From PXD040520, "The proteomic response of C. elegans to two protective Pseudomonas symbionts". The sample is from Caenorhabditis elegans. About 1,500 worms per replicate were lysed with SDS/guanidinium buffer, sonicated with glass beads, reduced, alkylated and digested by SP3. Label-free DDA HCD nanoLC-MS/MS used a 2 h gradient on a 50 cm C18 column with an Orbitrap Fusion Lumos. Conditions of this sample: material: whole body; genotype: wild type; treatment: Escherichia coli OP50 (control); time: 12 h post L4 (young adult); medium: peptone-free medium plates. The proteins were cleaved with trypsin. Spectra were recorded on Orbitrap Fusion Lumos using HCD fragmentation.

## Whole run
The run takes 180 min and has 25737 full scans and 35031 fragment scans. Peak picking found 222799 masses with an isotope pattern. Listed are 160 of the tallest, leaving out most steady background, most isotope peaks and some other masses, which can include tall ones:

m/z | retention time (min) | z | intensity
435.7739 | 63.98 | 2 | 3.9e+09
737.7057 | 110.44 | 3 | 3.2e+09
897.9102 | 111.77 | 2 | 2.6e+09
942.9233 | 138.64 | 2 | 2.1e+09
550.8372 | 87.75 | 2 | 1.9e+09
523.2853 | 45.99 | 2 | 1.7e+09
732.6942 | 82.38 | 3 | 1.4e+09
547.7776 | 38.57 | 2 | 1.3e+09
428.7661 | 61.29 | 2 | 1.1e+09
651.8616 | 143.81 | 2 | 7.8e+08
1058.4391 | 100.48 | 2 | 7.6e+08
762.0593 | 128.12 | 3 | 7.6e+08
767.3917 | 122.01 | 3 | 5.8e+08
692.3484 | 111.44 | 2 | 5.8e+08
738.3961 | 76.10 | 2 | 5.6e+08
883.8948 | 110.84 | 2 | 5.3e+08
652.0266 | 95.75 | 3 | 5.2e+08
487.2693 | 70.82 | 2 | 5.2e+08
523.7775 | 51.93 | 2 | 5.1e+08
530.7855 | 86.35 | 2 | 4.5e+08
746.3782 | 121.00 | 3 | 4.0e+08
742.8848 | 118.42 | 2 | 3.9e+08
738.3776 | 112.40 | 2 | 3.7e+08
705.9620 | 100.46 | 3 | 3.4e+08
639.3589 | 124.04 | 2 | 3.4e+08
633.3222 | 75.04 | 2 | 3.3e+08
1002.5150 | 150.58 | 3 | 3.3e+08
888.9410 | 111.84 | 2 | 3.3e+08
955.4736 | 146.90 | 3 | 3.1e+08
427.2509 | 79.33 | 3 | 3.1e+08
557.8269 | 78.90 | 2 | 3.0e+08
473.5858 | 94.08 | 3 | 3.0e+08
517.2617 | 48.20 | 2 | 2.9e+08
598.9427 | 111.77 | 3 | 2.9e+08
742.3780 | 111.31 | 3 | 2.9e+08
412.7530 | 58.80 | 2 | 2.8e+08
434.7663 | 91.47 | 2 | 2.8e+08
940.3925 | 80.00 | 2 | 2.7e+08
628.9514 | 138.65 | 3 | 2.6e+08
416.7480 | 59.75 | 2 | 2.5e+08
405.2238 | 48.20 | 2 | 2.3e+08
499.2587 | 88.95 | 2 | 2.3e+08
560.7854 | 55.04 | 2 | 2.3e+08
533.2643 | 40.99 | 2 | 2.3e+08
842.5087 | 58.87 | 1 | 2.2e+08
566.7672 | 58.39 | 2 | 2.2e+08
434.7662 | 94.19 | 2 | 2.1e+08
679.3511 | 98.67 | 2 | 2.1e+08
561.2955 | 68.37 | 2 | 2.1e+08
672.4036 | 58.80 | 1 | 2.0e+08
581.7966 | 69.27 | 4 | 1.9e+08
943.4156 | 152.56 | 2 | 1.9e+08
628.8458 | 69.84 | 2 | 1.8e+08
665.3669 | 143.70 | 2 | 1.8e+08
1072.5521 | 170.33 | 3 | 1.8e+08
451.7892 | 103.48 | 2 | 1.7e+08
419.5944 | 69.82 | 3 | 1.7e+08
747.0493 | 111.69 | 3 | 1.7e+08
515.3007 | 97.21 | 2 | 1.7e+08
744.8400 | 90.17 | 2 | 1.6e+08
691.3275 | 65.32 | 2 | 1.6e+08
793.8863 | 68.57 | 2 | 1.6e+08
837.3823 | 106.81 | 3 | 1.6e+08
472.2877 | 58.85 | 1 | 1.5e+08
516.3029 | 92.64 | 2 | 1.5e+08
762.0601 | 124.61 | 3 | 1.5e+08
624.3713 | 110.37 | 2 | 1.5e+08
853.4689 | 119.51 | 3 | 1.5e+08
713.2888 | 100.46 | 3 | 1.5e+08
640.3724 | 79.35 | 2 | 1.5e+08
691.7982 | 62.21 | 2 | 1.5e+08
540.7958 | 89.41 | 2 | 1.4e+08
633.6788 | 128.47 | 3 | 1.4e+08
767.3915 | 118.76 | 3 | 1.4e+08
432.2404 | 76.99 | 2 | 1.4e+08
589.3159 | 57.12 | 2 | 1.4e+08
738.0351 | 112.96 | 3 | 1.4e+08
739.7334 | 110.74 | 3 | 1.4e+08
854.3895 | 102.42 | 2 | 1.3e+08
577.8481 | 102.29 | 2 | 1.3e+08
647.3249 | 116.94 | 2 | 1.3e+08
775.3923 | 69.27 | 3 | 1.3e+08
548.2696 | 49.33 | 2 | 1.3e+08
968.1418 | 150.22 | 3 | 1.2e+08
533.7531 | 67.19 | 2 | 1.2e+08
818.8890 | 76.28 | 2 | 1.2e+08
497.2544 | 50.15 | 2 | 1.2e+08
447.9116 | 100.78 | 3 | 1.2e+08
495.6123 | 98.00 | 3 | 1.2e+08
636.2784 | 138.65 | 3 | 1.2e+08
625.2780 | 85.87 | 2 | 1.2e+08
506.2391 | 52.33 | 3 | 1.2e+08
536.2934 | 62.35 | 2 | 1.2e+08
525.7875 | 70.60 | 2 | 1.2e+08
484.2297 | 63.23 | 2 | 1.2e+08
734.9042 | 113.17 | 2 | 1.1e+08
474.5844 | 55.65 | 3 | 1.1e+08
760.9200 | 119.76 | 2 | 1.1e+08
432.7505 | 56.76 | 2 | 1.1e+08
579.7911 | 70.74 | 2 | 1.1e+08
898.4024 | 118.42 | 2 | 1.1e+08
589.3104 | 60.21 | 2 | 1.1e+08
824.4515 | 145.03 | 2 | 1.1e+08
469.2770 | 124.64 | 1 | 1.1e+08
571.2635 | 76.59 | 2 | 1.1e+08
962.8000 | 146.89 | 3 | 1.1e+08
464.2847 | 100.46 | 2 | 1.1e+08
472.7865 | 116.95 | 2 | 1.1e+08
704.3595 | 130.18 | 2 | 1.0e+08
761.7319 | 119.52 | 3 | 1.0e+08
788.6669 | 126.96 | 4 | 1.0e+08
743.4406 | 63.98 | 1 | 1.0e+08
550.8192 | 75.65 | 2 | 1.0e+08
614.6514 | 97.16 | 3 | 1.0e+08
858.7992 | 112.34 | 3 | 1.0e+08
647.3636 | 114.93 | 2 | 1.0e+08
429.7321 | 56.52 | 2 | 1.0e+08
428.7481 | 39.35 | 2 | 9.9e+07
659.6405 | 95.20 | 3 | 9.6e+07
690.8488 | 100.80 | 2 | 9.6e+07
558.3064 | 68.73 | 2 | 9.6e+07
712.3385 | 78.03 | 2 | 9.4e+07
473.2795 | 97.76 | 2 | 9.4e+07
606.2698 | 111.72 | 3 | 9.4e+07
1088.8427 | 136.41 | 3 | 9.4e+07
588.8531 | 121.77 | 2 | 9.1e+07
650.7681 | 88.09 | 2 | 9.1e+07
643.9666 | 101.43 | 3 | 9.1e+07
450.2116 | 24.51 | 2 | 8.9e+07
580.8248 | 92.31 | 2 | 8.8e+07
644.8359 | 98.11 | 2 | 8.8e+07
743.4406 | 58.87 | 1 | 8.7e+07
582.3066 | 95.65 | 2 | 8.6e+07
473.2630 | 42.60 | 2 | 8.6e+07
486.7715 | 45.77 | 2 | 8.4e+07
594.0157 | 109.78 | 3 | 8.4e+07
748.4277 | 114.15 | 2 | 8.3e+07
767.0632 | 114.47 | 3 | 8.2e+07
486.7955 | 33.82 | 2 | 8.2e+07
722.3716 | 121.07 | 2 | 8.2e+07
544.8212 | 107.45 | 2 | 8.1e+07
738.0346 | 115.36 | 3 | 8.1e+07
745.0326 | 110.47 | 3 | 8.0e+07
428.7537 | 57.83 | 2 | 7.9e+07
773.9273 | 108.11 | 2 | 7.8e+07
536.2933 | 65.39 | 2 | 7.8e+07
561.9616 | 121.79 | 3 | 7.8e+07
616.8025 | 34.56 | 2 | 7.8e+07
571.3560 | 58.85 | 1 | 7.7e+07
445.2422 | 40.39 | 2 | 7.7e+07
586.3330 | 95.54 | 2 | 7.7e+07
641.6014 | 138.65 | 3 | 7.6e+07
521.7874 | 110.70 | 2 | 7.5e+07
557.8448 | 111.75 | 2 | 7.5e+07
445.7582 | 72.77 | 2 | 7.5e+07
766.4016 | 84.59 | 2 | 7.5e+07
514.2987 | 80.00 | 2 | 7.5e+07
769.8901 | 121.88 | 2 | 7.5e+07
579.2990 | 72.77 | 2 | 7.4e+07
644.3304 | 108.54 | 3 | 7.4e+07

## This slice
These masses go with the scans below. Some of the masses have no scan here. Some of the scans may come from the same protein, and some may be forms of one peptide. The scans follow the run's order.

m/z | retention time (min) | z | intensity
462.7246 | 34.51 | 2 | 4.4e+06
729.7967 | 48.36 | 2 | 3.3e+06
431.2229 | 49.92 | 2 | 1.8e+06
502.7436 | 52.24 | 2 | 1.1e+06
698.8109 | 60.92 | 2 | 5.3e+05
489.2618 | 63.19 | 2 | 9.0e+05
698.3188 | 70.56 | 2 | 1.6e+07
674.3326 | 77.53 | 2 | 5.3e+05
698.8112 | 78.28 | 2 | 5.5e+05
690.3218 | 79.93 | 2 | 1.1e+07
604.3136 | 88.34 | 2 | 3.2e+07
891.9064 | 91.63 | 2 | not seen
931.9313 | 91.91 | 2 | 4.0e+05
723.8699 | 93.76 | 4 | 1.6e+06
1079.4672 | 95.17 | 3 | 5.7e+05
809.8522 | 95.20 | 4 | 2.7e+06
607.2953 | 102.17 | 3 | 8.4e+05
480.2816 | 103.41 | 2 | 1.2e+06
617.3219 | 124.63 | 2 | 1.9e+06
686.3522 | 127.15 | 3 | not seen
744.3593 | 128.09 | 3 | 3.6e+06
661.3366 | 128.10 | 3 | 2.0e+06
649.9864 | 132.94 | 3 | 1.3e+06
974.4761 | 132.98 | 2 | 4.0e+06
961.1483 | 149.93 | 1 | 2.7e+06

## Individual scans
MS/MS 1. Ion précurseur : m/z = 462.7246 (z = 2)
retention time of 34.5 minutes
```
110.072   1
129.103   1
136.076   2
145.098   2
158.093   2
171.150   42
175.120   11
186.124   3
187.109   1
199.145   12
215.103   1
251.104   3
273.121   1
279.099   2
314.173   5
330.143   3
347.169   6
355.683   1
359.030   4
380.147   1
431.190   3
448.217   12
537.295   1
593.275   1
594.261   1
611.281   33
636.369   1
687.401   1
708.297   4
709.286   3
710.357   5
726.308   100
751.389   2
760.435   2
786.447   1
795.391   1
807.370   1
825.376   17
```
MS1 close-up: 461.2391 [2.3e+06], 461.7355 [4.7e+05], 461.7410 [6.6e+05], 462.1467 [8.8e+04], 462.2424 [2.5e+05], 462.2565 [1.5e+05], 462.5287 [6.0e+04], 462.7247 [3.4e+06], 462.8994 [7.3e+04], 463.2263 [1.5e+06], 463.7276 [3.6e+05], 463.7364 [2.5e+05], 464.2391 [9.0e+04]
Sequence: VVDYTGDR - 99%
From: Protein disulfide-isomerase 2 (pdi-2, Q17770)
Ions assigned:
mz,ion
175.120,y1
347.169,y3
448.217,y4
611.281,y5
726.308,y6
825.376,y7
199.145,b2
314.173,b3
158.093,y1-NH3
273.121,y2-NH3
330.143,y3-NH3
431.190,y4-NH3
593.275,y5-H2O
708.297,y6-H2O
709.286,y6-NH3
807.370,y7-H2O
171.150,a2
187.109,int. VD-CO
215.103,int. VD
251.104,int. DY-CO
279.099,int. DY
380.147,int. DYT
136.076,immonium Y

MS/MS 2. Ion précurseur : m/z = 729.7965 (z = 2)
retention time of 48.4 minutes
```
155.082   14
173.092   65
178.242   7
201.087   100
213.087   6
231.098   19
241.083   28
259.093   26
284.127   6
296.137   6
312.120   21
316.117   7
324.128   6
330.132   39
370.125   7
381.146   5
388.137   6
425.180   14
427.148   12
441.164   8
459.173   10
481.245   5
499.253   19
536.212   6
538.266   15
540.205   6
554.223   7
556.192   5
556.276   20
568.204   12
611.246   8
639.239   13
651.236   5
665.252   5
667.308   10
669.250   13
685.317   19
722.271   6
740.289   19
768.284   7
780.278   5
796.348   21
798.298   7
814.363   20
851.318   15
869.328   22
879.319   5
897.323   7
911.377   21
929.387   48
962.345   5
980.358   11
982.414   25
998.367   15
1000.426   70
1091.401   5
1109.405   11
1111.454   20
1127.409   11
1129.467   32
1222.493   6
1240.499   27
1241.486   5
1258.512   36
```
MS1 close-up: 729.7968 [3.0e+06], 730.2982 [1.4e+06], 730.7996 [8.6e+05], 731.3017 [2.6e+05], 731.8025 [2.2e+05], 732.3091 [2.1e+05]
Sequence: AEEEADEEGHTEL - 99%
From: Protein disulfide-isomerase 2 (pdi-2, Q17770)
Ions assigned:
mz,ion
499.253,y4
556.276,y5
685.317,y6
814.363,y7
929.387,y8
1000.426,y9
1129.467,y10
1258.512,y11
201.087,b2
330.132,b3
459.173,b4
481.245,y4-H2O
538.266,y5-H2O
667.308,y6-H2O
796.348,y7-H2O
911.377,y8-H2O
982.414,y9-H2O
1111.454,y10-H2O
1240.499,y11-H2O
312.120,b3-H2O
441.164,b4-H2O
540.205,b10-H2O²⁺
173.092,a2
213.087,int. TE-H2O
231.098,int. TE
241.083,int. EE-H2O
259.093,int. EE
296.137,int. GHT
316.117,int. EAD
370.125,int. EEE-H2O
388.137,int. EEE
425.180,int. EGHT

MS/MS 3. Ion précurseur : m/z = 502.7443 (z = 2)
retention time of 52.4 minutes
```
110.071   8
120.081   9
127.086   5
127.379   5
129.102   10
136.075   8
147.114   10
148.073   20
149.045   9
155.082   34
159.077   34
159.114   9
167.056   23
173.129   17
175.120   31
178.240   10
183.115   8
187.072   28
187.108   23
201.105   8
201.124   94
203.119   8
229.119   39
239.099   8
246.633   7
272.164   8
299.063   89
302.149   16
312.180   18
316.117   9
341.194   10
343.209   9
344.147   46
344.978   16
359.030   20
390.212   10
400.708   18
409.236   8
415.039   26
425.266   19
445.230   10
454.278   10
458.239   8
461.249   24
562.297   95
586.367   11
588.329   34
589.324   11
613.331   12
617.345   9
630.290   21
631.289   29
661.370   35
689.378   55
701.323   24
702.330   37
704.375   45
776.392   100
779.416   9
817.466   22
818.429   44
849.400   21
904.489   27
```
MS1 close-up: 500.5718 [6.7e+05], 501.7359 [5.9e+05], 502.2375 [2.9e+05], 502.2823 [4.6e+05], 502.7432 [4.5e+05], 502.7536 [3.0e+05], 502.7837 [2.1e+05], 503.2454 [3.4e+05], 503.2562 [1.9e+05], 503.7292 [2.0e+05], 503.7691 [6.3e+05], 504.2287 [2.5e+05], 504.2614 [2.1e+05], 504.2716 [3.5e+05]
Sequence: no confident match

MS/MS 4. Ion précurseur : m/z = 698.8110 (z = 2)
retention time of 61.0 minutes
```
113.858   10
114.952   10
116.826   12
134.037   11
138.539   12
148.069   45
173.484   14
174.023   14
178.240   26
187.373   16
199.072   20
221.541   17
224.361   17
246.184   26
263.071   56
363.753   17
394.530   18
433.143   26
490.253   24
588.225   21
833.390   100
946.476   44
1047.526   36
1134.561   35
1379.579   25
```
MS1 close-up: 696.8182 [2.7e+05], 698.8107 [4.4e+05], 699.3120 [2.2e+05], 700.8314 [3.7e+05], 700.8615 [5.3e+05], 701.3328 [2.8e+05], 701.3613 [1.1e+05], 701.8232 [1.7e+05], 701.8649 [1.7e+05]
Sequence: M(ox)DSTLN(deam)EVEDVK - 95%
From: Protein disulfide-isomerase 2 (pdi-2, Q17770)
Ions assigned:
mz,ion
246.184,y2
490.253,y4
833.390,y7
946.476,y8
1047.526,y9
1134.561,y10
263.071,b2
199.072,b2-CH4SO
433.143,b4-H2O

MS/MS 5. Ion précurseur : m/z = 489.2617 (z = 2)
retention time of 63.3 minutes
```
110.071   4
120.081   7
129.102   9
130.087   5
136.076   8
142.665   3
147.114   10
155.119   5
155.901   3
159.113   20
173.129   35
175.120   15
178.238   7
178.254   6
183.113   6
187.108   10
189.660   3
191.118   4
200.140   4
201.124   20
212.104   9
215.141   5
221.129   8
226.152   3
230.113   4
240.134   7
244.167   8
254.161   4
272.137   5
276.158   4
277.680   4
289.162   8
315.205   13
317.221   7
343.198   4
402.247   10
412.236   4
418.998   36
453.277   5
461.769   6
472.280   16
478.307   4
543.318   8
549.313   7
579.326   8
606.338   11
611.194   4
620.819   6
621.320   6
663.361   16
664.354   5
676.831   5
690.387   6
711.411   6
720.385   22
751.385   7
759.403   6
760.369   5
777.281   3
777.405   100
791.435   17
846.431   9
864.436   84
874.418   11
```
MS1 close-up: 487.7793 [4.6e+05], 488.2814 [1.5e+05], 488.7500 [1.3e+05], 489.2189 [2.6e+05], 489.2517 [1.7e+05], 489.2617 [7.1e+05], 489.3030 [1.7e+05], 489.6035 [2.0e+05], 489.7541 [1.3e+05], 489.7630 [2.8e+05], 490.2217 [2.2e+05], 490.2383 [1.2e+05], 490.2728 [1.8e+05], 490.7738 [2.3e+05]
Sequence: LSGGGGFLNR - 99%
From: Alpha-soluble NSF attachment protein (snap-1, Q18921)
Ions assigned:
mz,ion
175.120,y1
289.162,y2
402.247,y3
549.313,y4
606.338,y5
663.361,y6
720.385,y7
777.405,y8
864.436,y9
201.124,b2
272.137,y2-NH3
846.431,y9-H2O
183.113,b2-H2O
240.134,b3-H2O
173.129,a2
120.081,immonium F

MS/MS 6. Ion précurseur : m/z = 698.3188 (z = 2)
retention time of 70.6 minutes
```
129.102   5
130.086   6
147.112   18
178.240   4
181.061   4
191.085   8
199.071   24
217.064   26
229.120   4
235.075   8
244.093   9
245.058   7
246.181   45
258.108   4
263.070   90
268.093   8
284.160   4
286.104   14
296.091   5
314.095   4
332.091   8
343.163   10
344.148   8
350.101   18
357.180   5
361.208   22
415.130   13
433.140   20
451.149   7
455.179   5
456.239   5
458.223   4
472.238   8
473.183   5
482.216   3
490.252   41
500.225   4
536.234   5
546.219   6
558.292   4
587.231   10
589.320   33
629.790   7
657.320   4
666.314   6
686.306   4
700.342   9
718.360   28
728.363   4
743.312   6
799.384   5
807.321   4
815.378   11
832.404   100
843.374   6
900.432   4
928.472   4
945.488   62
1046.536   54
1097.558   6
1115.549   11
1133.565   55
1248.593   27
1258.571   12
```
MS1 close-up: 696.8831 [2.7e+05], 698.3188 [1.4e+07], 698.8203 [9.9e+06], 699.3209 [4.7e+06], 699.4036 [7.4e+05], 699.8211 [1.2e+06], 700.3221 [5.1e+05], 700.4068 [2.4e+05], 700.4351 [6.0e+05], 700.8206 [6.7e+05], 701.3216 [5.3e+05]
Against scan 4, this peptide measures about 0.98 Da lighter. The peaks in common include scan 4's b2, y2 and y4. Moved by the same mass: scan 4's y7 to 832.404, y8 to 945.488, y9 to 1046.536, y10 to 1133.565.
Sequence: M(ox)DSTLNEVEDVK - 99%
From: Protein disulfide-isomerase 2 (pdi-2, Q17770)
Ions assigned:
mz,ion
147.112,y1
246.181,y2
361.208,y3
490.252,y4
589.320,y5
718.360,y6
832.404,y7
945.488,y8
1046.536,y9
1133.565,y10
1248.593,y11
263.070,b2
350.101,b3
451.149,b4
807.321,b7
129.102,y1-H2O
130.086,y1-NH3
472.238,y4-H2O
815.378,y7-NH3
1115.549,y10-H2O
199.071,b2-CH4SO
245.058,b2-H2O
286.104,b3-CH4SO
332.091,b3-H2O
433.140,b4-H2O
546.219,b5-H2O
235.075,a2
229.120,int. EV
244.093,int. NE
343.163,int. NEV
344.148,int. VED
458.223,int. TLNE

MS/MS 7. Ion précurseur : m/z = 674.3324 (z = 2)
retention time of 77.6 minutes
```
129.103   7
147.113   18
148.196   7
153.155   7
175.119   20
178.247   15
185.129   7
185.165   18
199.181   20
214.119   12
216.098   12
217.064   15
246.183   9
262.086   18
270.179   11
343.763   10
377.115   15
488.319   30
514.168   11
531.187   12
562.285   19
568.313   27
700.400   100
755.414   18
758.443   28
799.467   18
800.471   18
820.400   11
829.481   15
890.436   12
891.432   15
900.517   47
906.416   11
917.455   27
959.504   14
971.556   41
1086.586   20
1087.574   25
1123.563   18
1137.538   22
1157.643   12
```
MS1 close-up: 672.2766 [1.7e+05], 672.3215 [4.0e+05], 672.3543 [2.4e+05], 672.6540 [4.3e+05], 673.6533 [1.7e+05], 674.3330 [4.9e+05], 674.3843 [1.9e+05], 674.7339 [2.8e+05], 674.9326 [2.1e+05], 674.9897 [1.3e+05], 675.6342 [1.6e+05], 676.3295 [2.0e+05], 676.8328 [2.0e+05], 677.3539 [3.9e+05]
Sequence: M(ox)NDATVPDVITR - 99%
From: Serine protease K12H4.7 (C26B9.5, Q18198)
Ions assigned:
mz,ion
175.119,y1
488.319,y4
700.400,y6
799.467,y7
900.517,y8
971.556,y9
1086.586,y10
262.086,b2
377.115,b3
531.187,b5-H2O
800.471,y7 iso1

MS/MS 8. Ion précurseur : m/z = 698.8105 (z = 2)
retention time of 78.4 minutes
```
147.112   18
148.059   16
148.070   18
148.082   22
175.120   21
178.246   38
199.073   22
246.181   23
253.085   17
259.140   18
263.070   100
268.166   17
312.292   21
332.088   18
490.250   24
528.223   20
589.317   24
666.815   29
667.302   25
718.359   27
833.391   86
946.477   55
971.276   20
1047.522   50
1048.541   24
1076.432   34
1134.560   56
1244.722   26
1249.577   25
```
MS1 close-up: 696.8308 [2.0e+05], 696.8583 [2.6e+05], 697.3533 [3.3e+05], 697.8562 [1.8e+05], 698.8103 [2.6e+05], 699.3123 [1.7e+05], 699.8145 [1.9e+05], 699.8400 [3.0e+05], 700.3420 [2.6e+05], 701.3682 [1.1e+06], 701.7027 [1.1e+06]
The same precursor as scan 4, but 17 min later. Recurring here: scan 4's b2, y2, y4, y7, y8, y9 and y10.
Sequence: M(ox)DSTLN(deam)EVEDVK - 99%
From: Protein disulfide-isomerase 2 (pdi-2, Q17770)
Ions assigned:
mz,ion
147.112,y1
246.181,y2
490.250,y4
589.317,y5
718.359,y6
833.391,y7
946.477,y8
1047.522,y9
1134.560,y10
1249.577,y11
263.070,b2
199.073,b2-CH4SO
332.088,b3-H2O
666.815,p-CH4SO²⁺

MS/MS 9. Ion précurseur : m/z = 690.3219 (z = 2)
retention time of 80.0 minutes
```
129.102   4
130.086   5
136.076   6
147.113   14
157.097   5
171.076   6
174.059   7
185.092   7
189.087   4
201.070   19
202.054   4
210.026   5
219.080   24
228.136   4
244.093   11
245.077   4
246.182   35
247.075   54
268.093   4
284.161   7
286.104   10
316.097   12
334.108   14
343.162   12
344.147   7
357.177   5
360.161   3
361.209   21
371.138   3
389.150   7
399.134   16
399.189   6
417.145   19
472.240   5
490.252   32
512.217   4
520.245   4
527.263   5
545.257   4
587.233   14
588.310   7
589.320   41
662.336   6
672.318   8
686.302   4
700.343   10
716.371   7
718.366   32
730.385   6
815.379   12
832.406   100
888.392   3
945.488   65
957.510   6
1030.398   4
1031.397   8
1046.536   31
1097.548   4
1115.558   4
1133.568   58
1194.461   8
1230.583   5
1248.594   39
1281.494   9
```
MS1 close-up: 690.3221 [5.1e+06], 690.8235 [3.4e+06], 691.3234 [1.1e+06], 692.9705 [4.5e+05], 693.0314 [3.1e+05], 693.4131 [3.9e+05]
Relative to scan 6, the neutral mass is about 15.99 Da lighter. The peaks in common include that scan's y4, y5, y6, y7, y8, y9, y10 and y11. Shifted by that mass: scan 6's b2 to 247.075, b3 to 334.108.
Sequence: MDSTLNEVEDVK - 99%
From: Protein disulfide-isomerase 2 (pdi-2, Q17770)
Ions assigned:
mz,ion
147.113,y1
246.182,y2
361.209,y3
490.252,y4
589.320,y5
718.366,y6
832.406,y7
945.488,y8
1046.536,y9
1133.568,y10
1248.594,y11
247.075,b2
334.108,b3
129.102,y1-H2O
130.086,y1-NH3
472.240,y4-H2O
815.379,y7-NH3
1115.558,y10-H2O
1230.583,y11-H2O
316.097,b3-H2O
417.145,b4-H2O
219.080,a2
171.076,int. ST-H2O
189.087,int. ST
228.136,int. LN
244.093,int. NE
245.077,int. ED
343.162,int. NEV
344.147,int. VED
357.177,int. LNE

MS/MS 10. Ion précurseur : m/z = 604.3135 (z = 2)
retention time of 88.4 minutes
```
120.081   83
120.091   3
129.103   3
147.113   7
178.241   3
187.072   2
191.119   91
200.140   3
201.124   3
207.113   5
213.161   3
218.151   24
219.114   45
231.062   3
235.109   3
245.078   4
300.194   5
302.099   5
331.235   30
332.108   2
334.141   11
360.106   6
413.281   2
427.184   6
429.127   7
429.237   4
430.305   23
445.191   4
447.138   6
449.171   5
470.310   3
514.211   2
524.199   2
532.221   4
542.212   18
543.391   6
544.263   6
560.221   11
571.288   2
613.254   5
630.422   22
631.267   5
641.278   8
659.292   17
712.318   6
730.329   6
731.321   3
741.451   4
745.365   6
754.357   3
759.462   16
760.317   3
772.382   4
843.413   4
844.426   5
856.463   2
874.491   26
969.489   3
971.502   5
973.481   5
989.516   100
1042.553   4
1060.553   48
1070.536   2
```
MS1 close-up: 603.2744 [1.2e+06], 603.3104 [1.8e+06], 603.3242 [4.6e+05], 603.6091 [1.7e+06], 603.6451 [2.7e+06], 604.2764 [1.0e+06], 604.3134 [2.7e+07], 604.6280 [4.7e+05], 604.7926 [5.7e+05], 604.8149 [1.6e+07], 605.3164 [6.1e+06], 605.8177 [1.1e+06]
Sequence: FADDESIVIAK - 99%
From: Protein disulfide-isomerase 2 (pdi-2, Q17770)
Ions assigned:
mz,ion
147.113,y1
218.151,y2
331.235,y3
430.305,y4
543.391,y5
630.422,y6
759.462,y7
874.491,y8
989.516,y9
1060.553,y10
219.114,b2
334.141,b3
449.171,b4
129.103,y1-H2O
200.140,y2-H2O
201.124,y2-NH3
413.281,y4-NH3
741.451,y7-H2O
429.237,y8-NH3²⁺
971.502,y9-H2O
1042.553,y10-H2O
760.317,b7-H2O
191.119,a2
187.072,int. AD
213.161,int. IV
231.062,int. DD
245.078,int. DE
300.194,int. SIV
302.099,int. ADD
332.108,int. DES
360.106,int. DDE
445.191,int. DESI
447.138,int. DDES
120.081,immonium F

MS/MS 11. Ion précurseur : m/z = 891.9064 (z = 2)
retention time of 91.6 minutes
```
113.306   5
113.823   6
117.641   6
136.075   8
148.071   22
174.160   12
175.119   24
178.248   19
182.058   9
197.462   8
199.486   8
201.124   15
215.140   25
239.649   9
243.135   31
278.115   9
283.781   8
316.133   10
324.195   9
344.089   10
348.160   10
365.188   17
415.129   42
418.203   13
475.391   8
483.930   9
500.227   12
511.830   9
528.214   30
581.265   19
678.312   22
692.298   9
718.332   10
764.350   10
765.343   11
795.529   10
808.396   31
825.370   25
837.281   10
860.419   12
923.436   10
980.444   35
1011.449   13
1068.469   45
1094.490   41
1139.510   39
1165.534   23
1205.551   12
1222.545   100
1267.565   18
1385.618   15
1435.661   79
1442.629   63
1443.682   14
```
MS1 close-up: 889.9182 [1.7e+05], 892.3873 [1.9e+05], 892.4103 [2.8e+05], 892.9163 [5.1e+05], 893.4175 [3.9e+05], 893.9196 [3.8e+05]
Sequence: TVM(ox)PAQAGWFGC(cam)QSAR - 99%
From: Secreted protein (nspg-10, Q19591)
Ions assigned:
mz,ion
175.119,y1
825.370,y7
1011.449,y8
1068.469,y9
1139.510,y10
1267.565,y11
1435.661,y13
718.332,y13²⁺
201.124,b2
348.160,b3
316.133,int. M(ox)PA
Probably co-isolated: ELVGYGANGDNIYQDR [z=2] - b2 243.135, y3 418.203, y4 581.265, y6 808.396, y8 980.444, y9 1094.490, y10 1165.534, y11 1222.545, y12 1385.618, y13 1442.629

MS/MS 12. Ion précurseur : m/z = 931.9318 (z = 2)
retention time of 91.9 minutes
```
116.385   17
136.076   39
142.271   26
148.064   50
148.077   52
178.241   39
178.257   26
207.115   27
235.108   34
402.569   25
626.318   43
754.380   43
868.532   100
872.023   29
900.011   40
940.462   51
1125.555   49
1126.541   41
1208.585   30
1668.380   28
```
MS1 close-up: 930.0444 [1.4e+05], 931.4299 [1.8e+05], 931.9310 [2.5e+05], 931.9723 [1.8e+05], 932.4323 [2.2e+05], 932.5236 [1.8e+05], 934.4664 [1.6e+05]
Sequence: YAQNLM(ox)NAWQNTYTK isolated at M+1 - 90%
From: Secreted protein (nspg-10, Q19591)
Ions assigned:
mz,ion
626.318,y5
754.380,y6
940.462,y7
1125.555,y9
235.108,b2
1208.585,y10-CH4SO
207.115,a2
136.076,immonium Y

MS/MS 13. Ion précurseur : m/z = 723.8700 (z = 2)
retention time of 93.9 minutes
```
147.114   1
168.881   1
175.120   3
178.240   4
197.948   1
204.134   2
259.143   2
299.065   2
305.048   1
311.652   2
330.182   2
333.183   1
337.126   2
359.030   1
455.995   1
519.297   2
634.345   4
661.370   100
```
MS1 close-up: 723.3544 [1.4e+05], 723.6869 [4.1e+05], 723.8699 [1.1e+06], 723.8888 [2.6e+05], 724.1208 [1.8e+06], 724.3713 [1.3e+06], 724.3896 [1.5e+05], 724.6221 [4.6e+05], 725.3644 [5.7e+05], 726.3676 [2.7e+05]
Sequence: unidentified

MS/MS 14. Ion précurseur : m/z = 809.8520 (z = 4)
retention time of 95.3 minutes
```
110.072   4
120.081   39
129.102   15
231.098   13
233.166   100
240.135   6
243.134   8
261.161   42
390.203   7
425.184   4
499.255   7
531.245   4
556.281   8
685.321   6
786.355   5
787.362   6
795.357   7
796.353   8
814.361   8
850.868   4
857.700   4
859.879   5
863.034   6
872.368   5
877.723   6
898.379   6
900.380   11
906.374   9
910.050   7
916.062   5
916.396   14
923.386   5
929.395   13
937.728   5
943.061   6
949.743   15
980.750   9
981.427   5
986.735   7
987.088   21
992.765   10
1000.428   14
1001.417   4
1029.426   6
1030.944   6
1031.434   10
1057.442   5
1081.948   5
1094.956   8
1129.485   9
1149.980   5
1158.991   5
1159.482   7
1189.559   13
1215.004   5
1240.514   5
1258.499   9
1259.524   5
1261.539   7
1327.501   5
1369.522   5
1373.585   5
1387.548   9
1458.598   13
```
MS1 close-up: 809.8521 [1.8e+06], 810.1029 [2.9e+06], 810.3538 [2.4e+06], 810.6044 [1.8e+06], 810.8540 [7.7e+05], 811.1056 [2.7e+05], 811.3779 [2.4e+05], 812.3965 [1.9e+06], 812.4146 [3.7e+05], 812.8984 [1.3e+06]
Relative to scan 2, the neutral mass is about 1777.80 Da heavier. Recurring here: that scan's y4, y5, y6, y7, y8, y9, y10 and y11.
Sequence: FLETN(deam)GKEGAGASEEEKAEEEADEEGHTEL - 90%
From: Protein disulfide-isomerase 2 (pdi-2, Q17770)
Ions assigned:
mz,ion
499.255,y4
556.281,y5
685.321,y6
814.361,y7
929.395,y8
1000.428,y9
1129.485,y10
1258.499,y11
1387.548,y12
1458.598,y13
1030.944,y18²⁺
1094.956,y20²⁺
1158.991,y22²⁺
877.723,y25³⁺
1373.585,y26²⁺
916.062,y26³⁺
949.743,y27³⁺
261.161,b2
390.203,b3
992.765,b28³⁺
243.134,y2-H2O
796.353,y7-H2O
1240.514,y11-H2O
1369.522,y12-H2O
1057.442,y19-H2O²⁺
1149.980,y22-H2O²⁺
1215.004,y23-NH3²⁺
981.427,b19-NH3²⁺
233.166,a2
231.098,int. ET
425.184,int. EGHT
110.072,immonium H
120.081,immonium F
916.396,y26³⁺ iso1

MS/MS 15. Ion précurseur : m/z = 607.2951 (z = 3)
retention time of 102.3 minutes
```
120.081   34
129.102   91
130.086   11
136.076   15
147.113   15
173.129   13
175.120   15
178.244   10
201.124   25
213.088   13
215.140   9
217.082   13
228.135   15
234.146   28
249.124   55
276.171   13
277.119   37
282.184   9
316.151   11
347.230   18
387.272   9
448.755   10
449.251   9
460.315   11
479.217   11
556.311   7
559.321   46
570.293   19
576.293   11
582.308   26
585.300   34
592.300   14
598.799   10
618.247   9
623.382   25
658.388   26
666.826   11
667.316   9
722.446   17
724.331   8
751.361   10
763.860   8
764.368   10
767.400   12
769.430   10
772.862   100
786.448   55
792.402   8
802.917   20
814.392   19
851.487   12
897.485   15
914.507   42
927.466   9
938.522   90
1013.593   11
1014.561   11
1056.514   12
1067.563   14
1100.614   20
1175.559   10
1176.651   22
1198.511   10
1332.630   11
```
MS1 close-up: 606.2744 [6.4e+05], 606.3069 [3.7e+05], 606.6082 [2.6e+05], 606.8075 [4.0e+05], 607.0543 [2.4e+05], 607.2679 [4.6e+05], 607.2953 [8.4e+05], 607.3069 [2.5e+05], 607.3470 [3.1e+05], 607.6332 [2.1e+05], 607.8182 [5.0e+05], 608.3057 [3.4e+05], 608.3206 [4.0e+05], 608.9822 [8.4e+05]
Sequence: FKPDFEEITTENISK with a sodium ion in place of a proton (+21.982 Da) (unlocalised) - 90%
From: Protein disulfide-isomerase 2 (pdi-2, Q17770)
Ions assigned:
mz,ion
147.113,y1
234.146,y2
347.230,y3
814.392,y7
927.466,y8
1056.514,y9
1332.630,y11
666.826,y11²⁺
724.331,y12²⁺
772.862,y13²⁺
276.171,b2
764.368,b6
129.102,y1-H2O
130.086,y1-NH3
763.860,y13-H2O²⁺
120.081,immonium F

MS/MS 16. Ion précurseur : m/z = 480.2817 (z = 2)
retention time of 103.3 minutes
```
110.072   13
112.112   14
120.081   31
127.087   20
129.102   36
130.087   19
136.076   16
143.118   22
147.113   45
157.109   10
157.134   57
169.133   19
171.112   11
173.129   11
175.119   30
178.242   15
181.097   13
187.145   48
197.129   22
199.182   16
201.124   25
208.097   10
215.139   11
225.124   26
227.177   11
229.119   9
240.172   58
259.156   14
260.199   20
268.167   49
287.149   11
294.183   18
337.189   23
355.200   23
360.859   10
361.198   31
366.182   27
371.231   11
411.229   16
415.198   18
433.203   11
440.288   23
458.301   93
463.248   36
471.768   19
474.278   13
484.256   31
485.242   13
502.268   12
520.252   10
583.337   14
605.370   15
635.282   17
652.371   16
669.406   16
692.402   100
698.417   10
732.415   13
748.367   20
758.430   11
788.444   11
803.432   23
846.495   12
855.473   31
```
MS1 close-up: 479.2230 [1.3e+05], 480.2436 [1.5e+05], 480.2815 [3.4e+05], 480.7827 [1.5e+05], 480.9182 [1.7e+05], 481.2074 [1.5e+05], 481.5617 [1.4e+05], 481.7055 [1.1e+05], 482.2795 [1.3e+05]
Sequence: (+26)-IQSFPTIK - 90%
From: Protein disulfide-isomerase 2 (pdi-2, Q17770)
Ions assigned:
mz,ion
147.113,y1
260.199,y2
458.301,y4
605.370,y5
692.402,y6
268.167,b2
355.200,b3
502.268,b4
129.102,y1-H2O
130.087,y1-NH3
440.288,y4-H2O
294.183,y5-H2O²⁺
803.432,y7-NH3
337.189,b3-H2O
484.256,b4-H2O
485.242,b4-NH3
112.112,a1
240.172,a2
474.278,a4
471.768,p-NH3²⁺
187.145,int. TI-CO
197.129,int. TI-H2O
215.139,int. TI
120.081,immonium F

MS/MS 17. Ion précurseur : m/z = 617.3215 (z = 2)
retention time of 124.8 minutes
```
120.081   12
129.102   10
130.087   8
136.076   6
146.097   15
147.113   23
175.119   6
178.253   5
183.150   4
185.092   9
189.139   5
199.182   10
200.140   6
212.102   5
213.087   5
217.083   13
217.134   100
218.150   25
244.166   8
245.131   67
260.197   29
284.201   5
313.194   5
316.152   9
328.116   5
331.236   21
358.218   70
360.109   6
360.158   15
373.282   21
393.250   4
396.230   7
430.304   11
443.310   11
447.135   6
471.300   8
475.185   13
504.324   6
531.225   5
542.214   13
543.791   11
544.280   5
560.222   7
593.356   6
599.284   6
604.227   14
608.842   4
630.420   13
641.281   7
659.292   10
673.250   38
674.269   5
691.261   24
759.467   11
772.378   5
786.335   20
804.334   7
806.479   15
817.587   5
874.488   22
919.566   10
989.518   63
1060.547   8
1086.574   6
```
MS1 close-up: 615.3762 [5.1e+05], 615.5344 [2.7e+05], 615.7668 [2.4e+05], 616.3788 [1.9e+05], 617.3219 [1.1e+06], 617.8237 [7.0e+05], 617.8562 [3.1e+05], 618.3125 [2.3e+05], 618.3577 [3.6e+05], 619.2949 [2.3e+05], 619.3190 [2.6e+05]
Relative to scan 10, the neutral mass is about 26.02 Da heavier. Recurring here: that scan's y2, y3, y4, y6, y7, y8, y9 and y10. Moved by the same mass: that scan's b2 to 245.131, b3 to 360.158, b4 to 475.185.
Sequence: (+26)-FADDESIVIAK - 85%
From: Protein disulfide-isomerase 2 (pdi-2, Q17770)
Ions assigned:
mz,ion
147.113,y1
218.150,y2
331.236,y3
430.304,y4
630.420,y6
759.467,y7
874.488,y8
989.518,y9
1060.547,y10
245.131,b2
360.158,b3
475.185,b4
604.227,b5
691.261,b6
804.334,b7
129.102,y1-H2O
130.087,y1-NH3
200.140,y2-H2O
673.250,b6-H2O
786.335,b7-H2O
146.097,a1
217.134,a2
217.083,int. ES
447.135,int. DDES
120.081,immonium F

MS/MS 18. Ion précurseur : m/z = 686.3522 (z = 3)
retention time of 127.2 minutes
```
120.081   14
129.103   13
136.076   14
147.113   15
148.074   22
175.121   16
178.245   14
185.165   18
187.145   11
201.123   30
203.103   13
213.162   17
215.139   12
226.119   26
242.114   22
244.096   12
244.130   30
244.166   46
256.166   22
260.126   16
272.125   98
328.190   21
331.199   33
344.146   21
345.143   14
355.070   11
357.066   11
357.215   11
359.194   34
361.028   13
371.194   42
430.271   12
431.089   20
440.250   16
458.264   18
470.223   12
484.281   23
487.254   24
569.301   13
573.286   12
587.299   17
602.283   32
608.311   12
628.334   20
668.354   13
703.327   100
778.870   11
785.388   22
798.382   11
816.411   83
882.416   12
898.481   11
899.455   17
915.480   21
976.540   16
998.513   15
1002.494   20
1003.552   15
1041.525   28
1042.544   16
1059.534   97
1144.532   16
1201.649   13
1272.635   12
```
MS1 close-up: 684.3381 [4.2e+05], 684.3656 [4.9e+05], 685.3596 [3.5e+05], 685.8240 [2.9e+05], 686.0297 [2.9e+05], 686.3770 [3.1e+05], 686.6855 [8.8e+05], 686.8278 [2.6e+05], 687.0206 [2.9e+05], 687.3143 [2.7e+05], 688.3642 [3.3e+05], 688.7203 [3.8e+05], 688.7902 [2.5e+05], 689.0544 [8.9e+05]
Sequence: DGVVLATENVGSVLTDDQPK - 98%
From: Proteasome subunit alpha type-2 (pas-2, Q27488)
Ions assigned:
mz,ion
147.113,y1
244.166,y2
487.254,y4
244.130,y4²⁺
602.283,y5
703.327,y6
816.411,y7
915.480,y8
1059.534,y10
1272.635,y12
272.125,b3
371.194,b4
484.281,b5
899.455,b9
998.513,b10
129.103,y1-H2O
470.223,y4-NH3
1041.525,y10-H2O
778.870,y15-NH3²⁺
882.416,b9-NH3
185.165,int. VL-CO
187.145,int. LT-CO
213.162,int. VL
215.139,int. LT
226.119,int. QP
256.166,int. GVV
345.143,int. TEN
357.215,int. GSVL

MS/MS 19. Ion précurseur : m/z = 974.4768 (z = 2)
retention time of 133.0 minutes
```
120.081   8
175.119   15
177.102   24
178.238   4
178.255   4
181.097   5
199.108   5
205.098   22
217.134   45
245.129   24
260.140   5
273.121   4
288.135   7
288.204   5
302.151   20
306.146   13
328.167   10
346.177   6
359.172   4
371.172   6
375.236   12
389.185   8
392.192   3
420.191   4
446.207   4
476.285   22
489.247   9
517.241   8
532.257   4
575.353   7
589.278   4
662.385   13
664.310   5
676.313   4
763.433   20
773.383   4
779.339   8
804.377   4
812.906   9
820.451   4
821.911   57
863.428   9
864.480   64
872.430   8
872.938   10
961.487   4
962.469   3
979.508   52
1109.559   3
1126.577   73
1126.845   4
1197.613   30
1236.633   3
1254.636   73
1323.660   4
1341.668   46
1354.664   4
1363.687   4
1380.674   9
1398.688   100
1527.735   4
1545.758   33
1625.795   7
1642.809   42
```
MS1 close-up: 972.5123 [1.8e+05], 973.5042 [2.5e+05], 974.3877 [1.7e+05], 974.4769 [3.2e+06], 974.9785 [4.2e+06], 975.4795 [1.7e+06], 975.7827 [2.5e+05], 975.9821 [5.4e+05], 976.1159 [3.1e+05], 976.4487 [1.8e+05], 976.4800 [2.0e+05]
Sequence: GFTPFGSGAFDTTSVTSIR - 99%
From: Lysozyme-like protein 1 (lys-1, O62415)
Ions assigned:
mz,ion
175.119,y1
288.204,y2
375.236,y3
476.285,y4
575.353,y5
662.385,y6
763.433,y7
864.480,y8
979.508,y9
1126.577,y10
1197.613,y11
1254.636,y12
1341.668,y13
1398.688,y14
1545.758,y15
773.383,y15²⁺
1642.809,y16
821.911,y16²⁺
872.430,y17²⁺
205.098,b2
306.146,b3
1109.559,y10-NH3
1236.633,y12-H2O
1323.660,y13-H2O
1380.674,y14-H2O
1527.735,y15-H2O
1625.795,y16-NH3
812.906,y16-H2O²⁺
863.428,y17-H2O²⁺
288.135,b3-H2O
532.257,b5-H2O
589.278,b6-H2O
676.313,b7-H2O
804.377,b9-H2O
177.102,a2
181.097,int. TP-H2O
199.108,int. TP
217.134,int. PF-CO
245.129,int. PF
273.121,int. GSGA
302.151,int. PFG
328.167,int. FTP-H2O
346.177,int. FTP
389.185,int. PFGS
446.207,int. PFGSG
517.241,int. PFGSGA
120.081,immonium F
872.938,y17²⁺ iso1

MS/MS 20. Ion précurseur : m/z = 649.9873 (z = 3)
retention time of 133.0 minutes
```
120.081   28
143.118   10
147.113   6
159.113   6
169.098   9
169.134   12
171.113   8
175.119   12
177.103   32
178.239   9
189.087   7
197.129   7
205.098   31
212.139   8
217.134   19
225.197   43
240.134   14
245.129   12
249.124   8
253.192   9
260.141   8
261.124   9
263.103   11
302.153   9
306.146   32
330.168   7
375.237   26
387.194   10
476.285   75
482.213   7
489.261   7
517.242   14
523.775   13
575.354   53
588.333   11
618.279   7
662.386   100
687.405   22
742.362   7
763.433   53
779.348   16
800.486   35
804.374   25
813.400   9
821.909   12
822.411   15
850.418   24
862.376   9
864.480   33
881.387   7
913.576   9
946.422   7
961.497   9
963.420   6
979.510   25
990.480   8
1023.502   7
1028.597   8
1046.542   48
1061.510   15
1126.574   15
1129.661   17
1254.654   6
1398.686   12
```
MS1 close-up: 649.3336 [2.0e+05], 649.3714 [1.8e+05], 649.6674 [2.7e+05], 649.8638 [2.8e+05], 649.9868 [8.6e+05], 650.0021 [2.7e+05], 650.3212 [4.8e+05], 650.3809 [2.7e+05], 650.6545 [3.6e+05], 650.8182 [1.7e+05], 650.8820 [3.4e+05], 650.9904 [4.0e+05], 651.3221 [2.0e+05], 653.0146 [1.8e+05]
Same neutral mass as scan 19, at another charge and at about the same time. Shared peaks include that scan's y5, y6, y7, y8, y9, y10, y14 and y16²⁺.
Sequence: GFTPFGSGAFDTTSVTSIR - 99%
From: Lysozyme-like protein 1 (lys-1, O62415)
Ions assigned:
mz,ion
175.119,y1
375.237,y3
476.285,y4
575.354,y5
662.386,y6
763.433,y7
864.480,y8
979.510,y9
1126.574,y10
1398.686,y14
821.909,y16²⁺
205.098,b2
306.146,b3
961.497,y9-H2O
813.400,y16-NH3²⁺
804.374,b9-H2O
177.103,a2
189.087,int. TS
217.134,int. PF-CO
245.129,int. PF
249.124,int. FT
263.103,int. FD
302.153,int. PFG
517.242,int. PFGSGA
120.081,immonium F
822.411,y16²⁺ iso1

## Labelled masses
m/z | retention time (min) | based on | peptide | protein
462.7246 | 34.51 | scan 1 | VVDYTGDR | pdi-2
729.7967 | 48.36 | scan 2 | AEEEADEEGHTEL | pdi-2
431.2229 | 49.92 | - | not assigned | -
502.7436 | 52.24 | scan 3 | not assigned | -
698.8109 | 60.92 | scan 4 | M(ox)DSTLN(deam)EVEDVK | pdi-2
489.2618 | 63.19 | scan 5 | LSGGGGFLNR | snap-1
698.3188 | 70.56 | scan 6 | M(ox)DSTLNEVEDVK | pdi-2
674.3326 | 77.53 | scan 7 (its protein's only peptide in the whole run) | M(ox)NDATVPDVITR | C26B9.5 (rests on one peptide)
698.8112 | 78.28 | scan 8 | M(ox)DSTLN(deam)EVEDVK | pdi-2
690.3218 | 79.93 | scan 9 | MDSTLNEVEDVK | pdi-2
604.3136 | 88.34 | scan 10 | FADDESIVIAK | pdi-2
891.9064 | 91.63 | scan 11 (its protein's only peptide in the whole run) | TVM(ox)PAQAGWFGC(cam)QSAR | nspg-10 (rests on one peptide)
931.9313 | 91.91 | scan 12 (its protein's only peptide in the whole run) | YAQNLM(ox)NAWQNTYTK isolated at M+1 | nspg-10 (rests on one peptide)
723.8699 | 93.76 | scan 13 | not assigned | -
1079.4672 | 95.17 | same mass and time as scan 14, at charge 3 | FLETN(deam)GKEGAGASEEEKAEEEADEEGHTEL | pdi-2
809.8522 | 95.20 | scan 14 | FLETN(deam)GKEGAGASEEEKAEEEADEEGHTEL | pdi-2
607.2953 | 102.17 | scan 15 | FKPDFEEITTENISK with a sodium ion in place of a proton (+21.982 Da); the site is not settled | pdi-2
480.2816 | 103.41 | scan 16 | (+26)-IQSFPTIK | pdi-2
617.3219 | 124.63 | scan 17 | (+26)-FADDESIVIAK | pdi-2
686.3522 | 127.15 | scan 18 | DGVVLATENVGSVLTDDQPK | pas-2
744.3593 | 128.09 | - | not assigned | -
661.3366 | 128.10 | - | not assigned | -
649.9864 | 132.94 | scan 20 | GFTPFGSGAFDTTSVTSIR | lys-1
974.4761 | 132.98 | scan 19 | GFTPFGSGAFDTTSVTSIR | lys-1
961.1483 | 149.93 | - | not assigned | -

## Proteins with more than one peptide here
- Scans 1, 2, 4, 6, 8, 9, 10, 14, 15, 16 and 17: 7 peptides of Protein disulfide-isomerase 2 (pdi-2, Q17770). These scans cover residues 323-337, 410-440, 449-456 and 464-493 of its 493 residues.
- Scans 11 and 12: 2 peptides of Secreted protein (nspg-10, Q19591). These scans cover residues 171-185 and 190-205 of its 266 residues.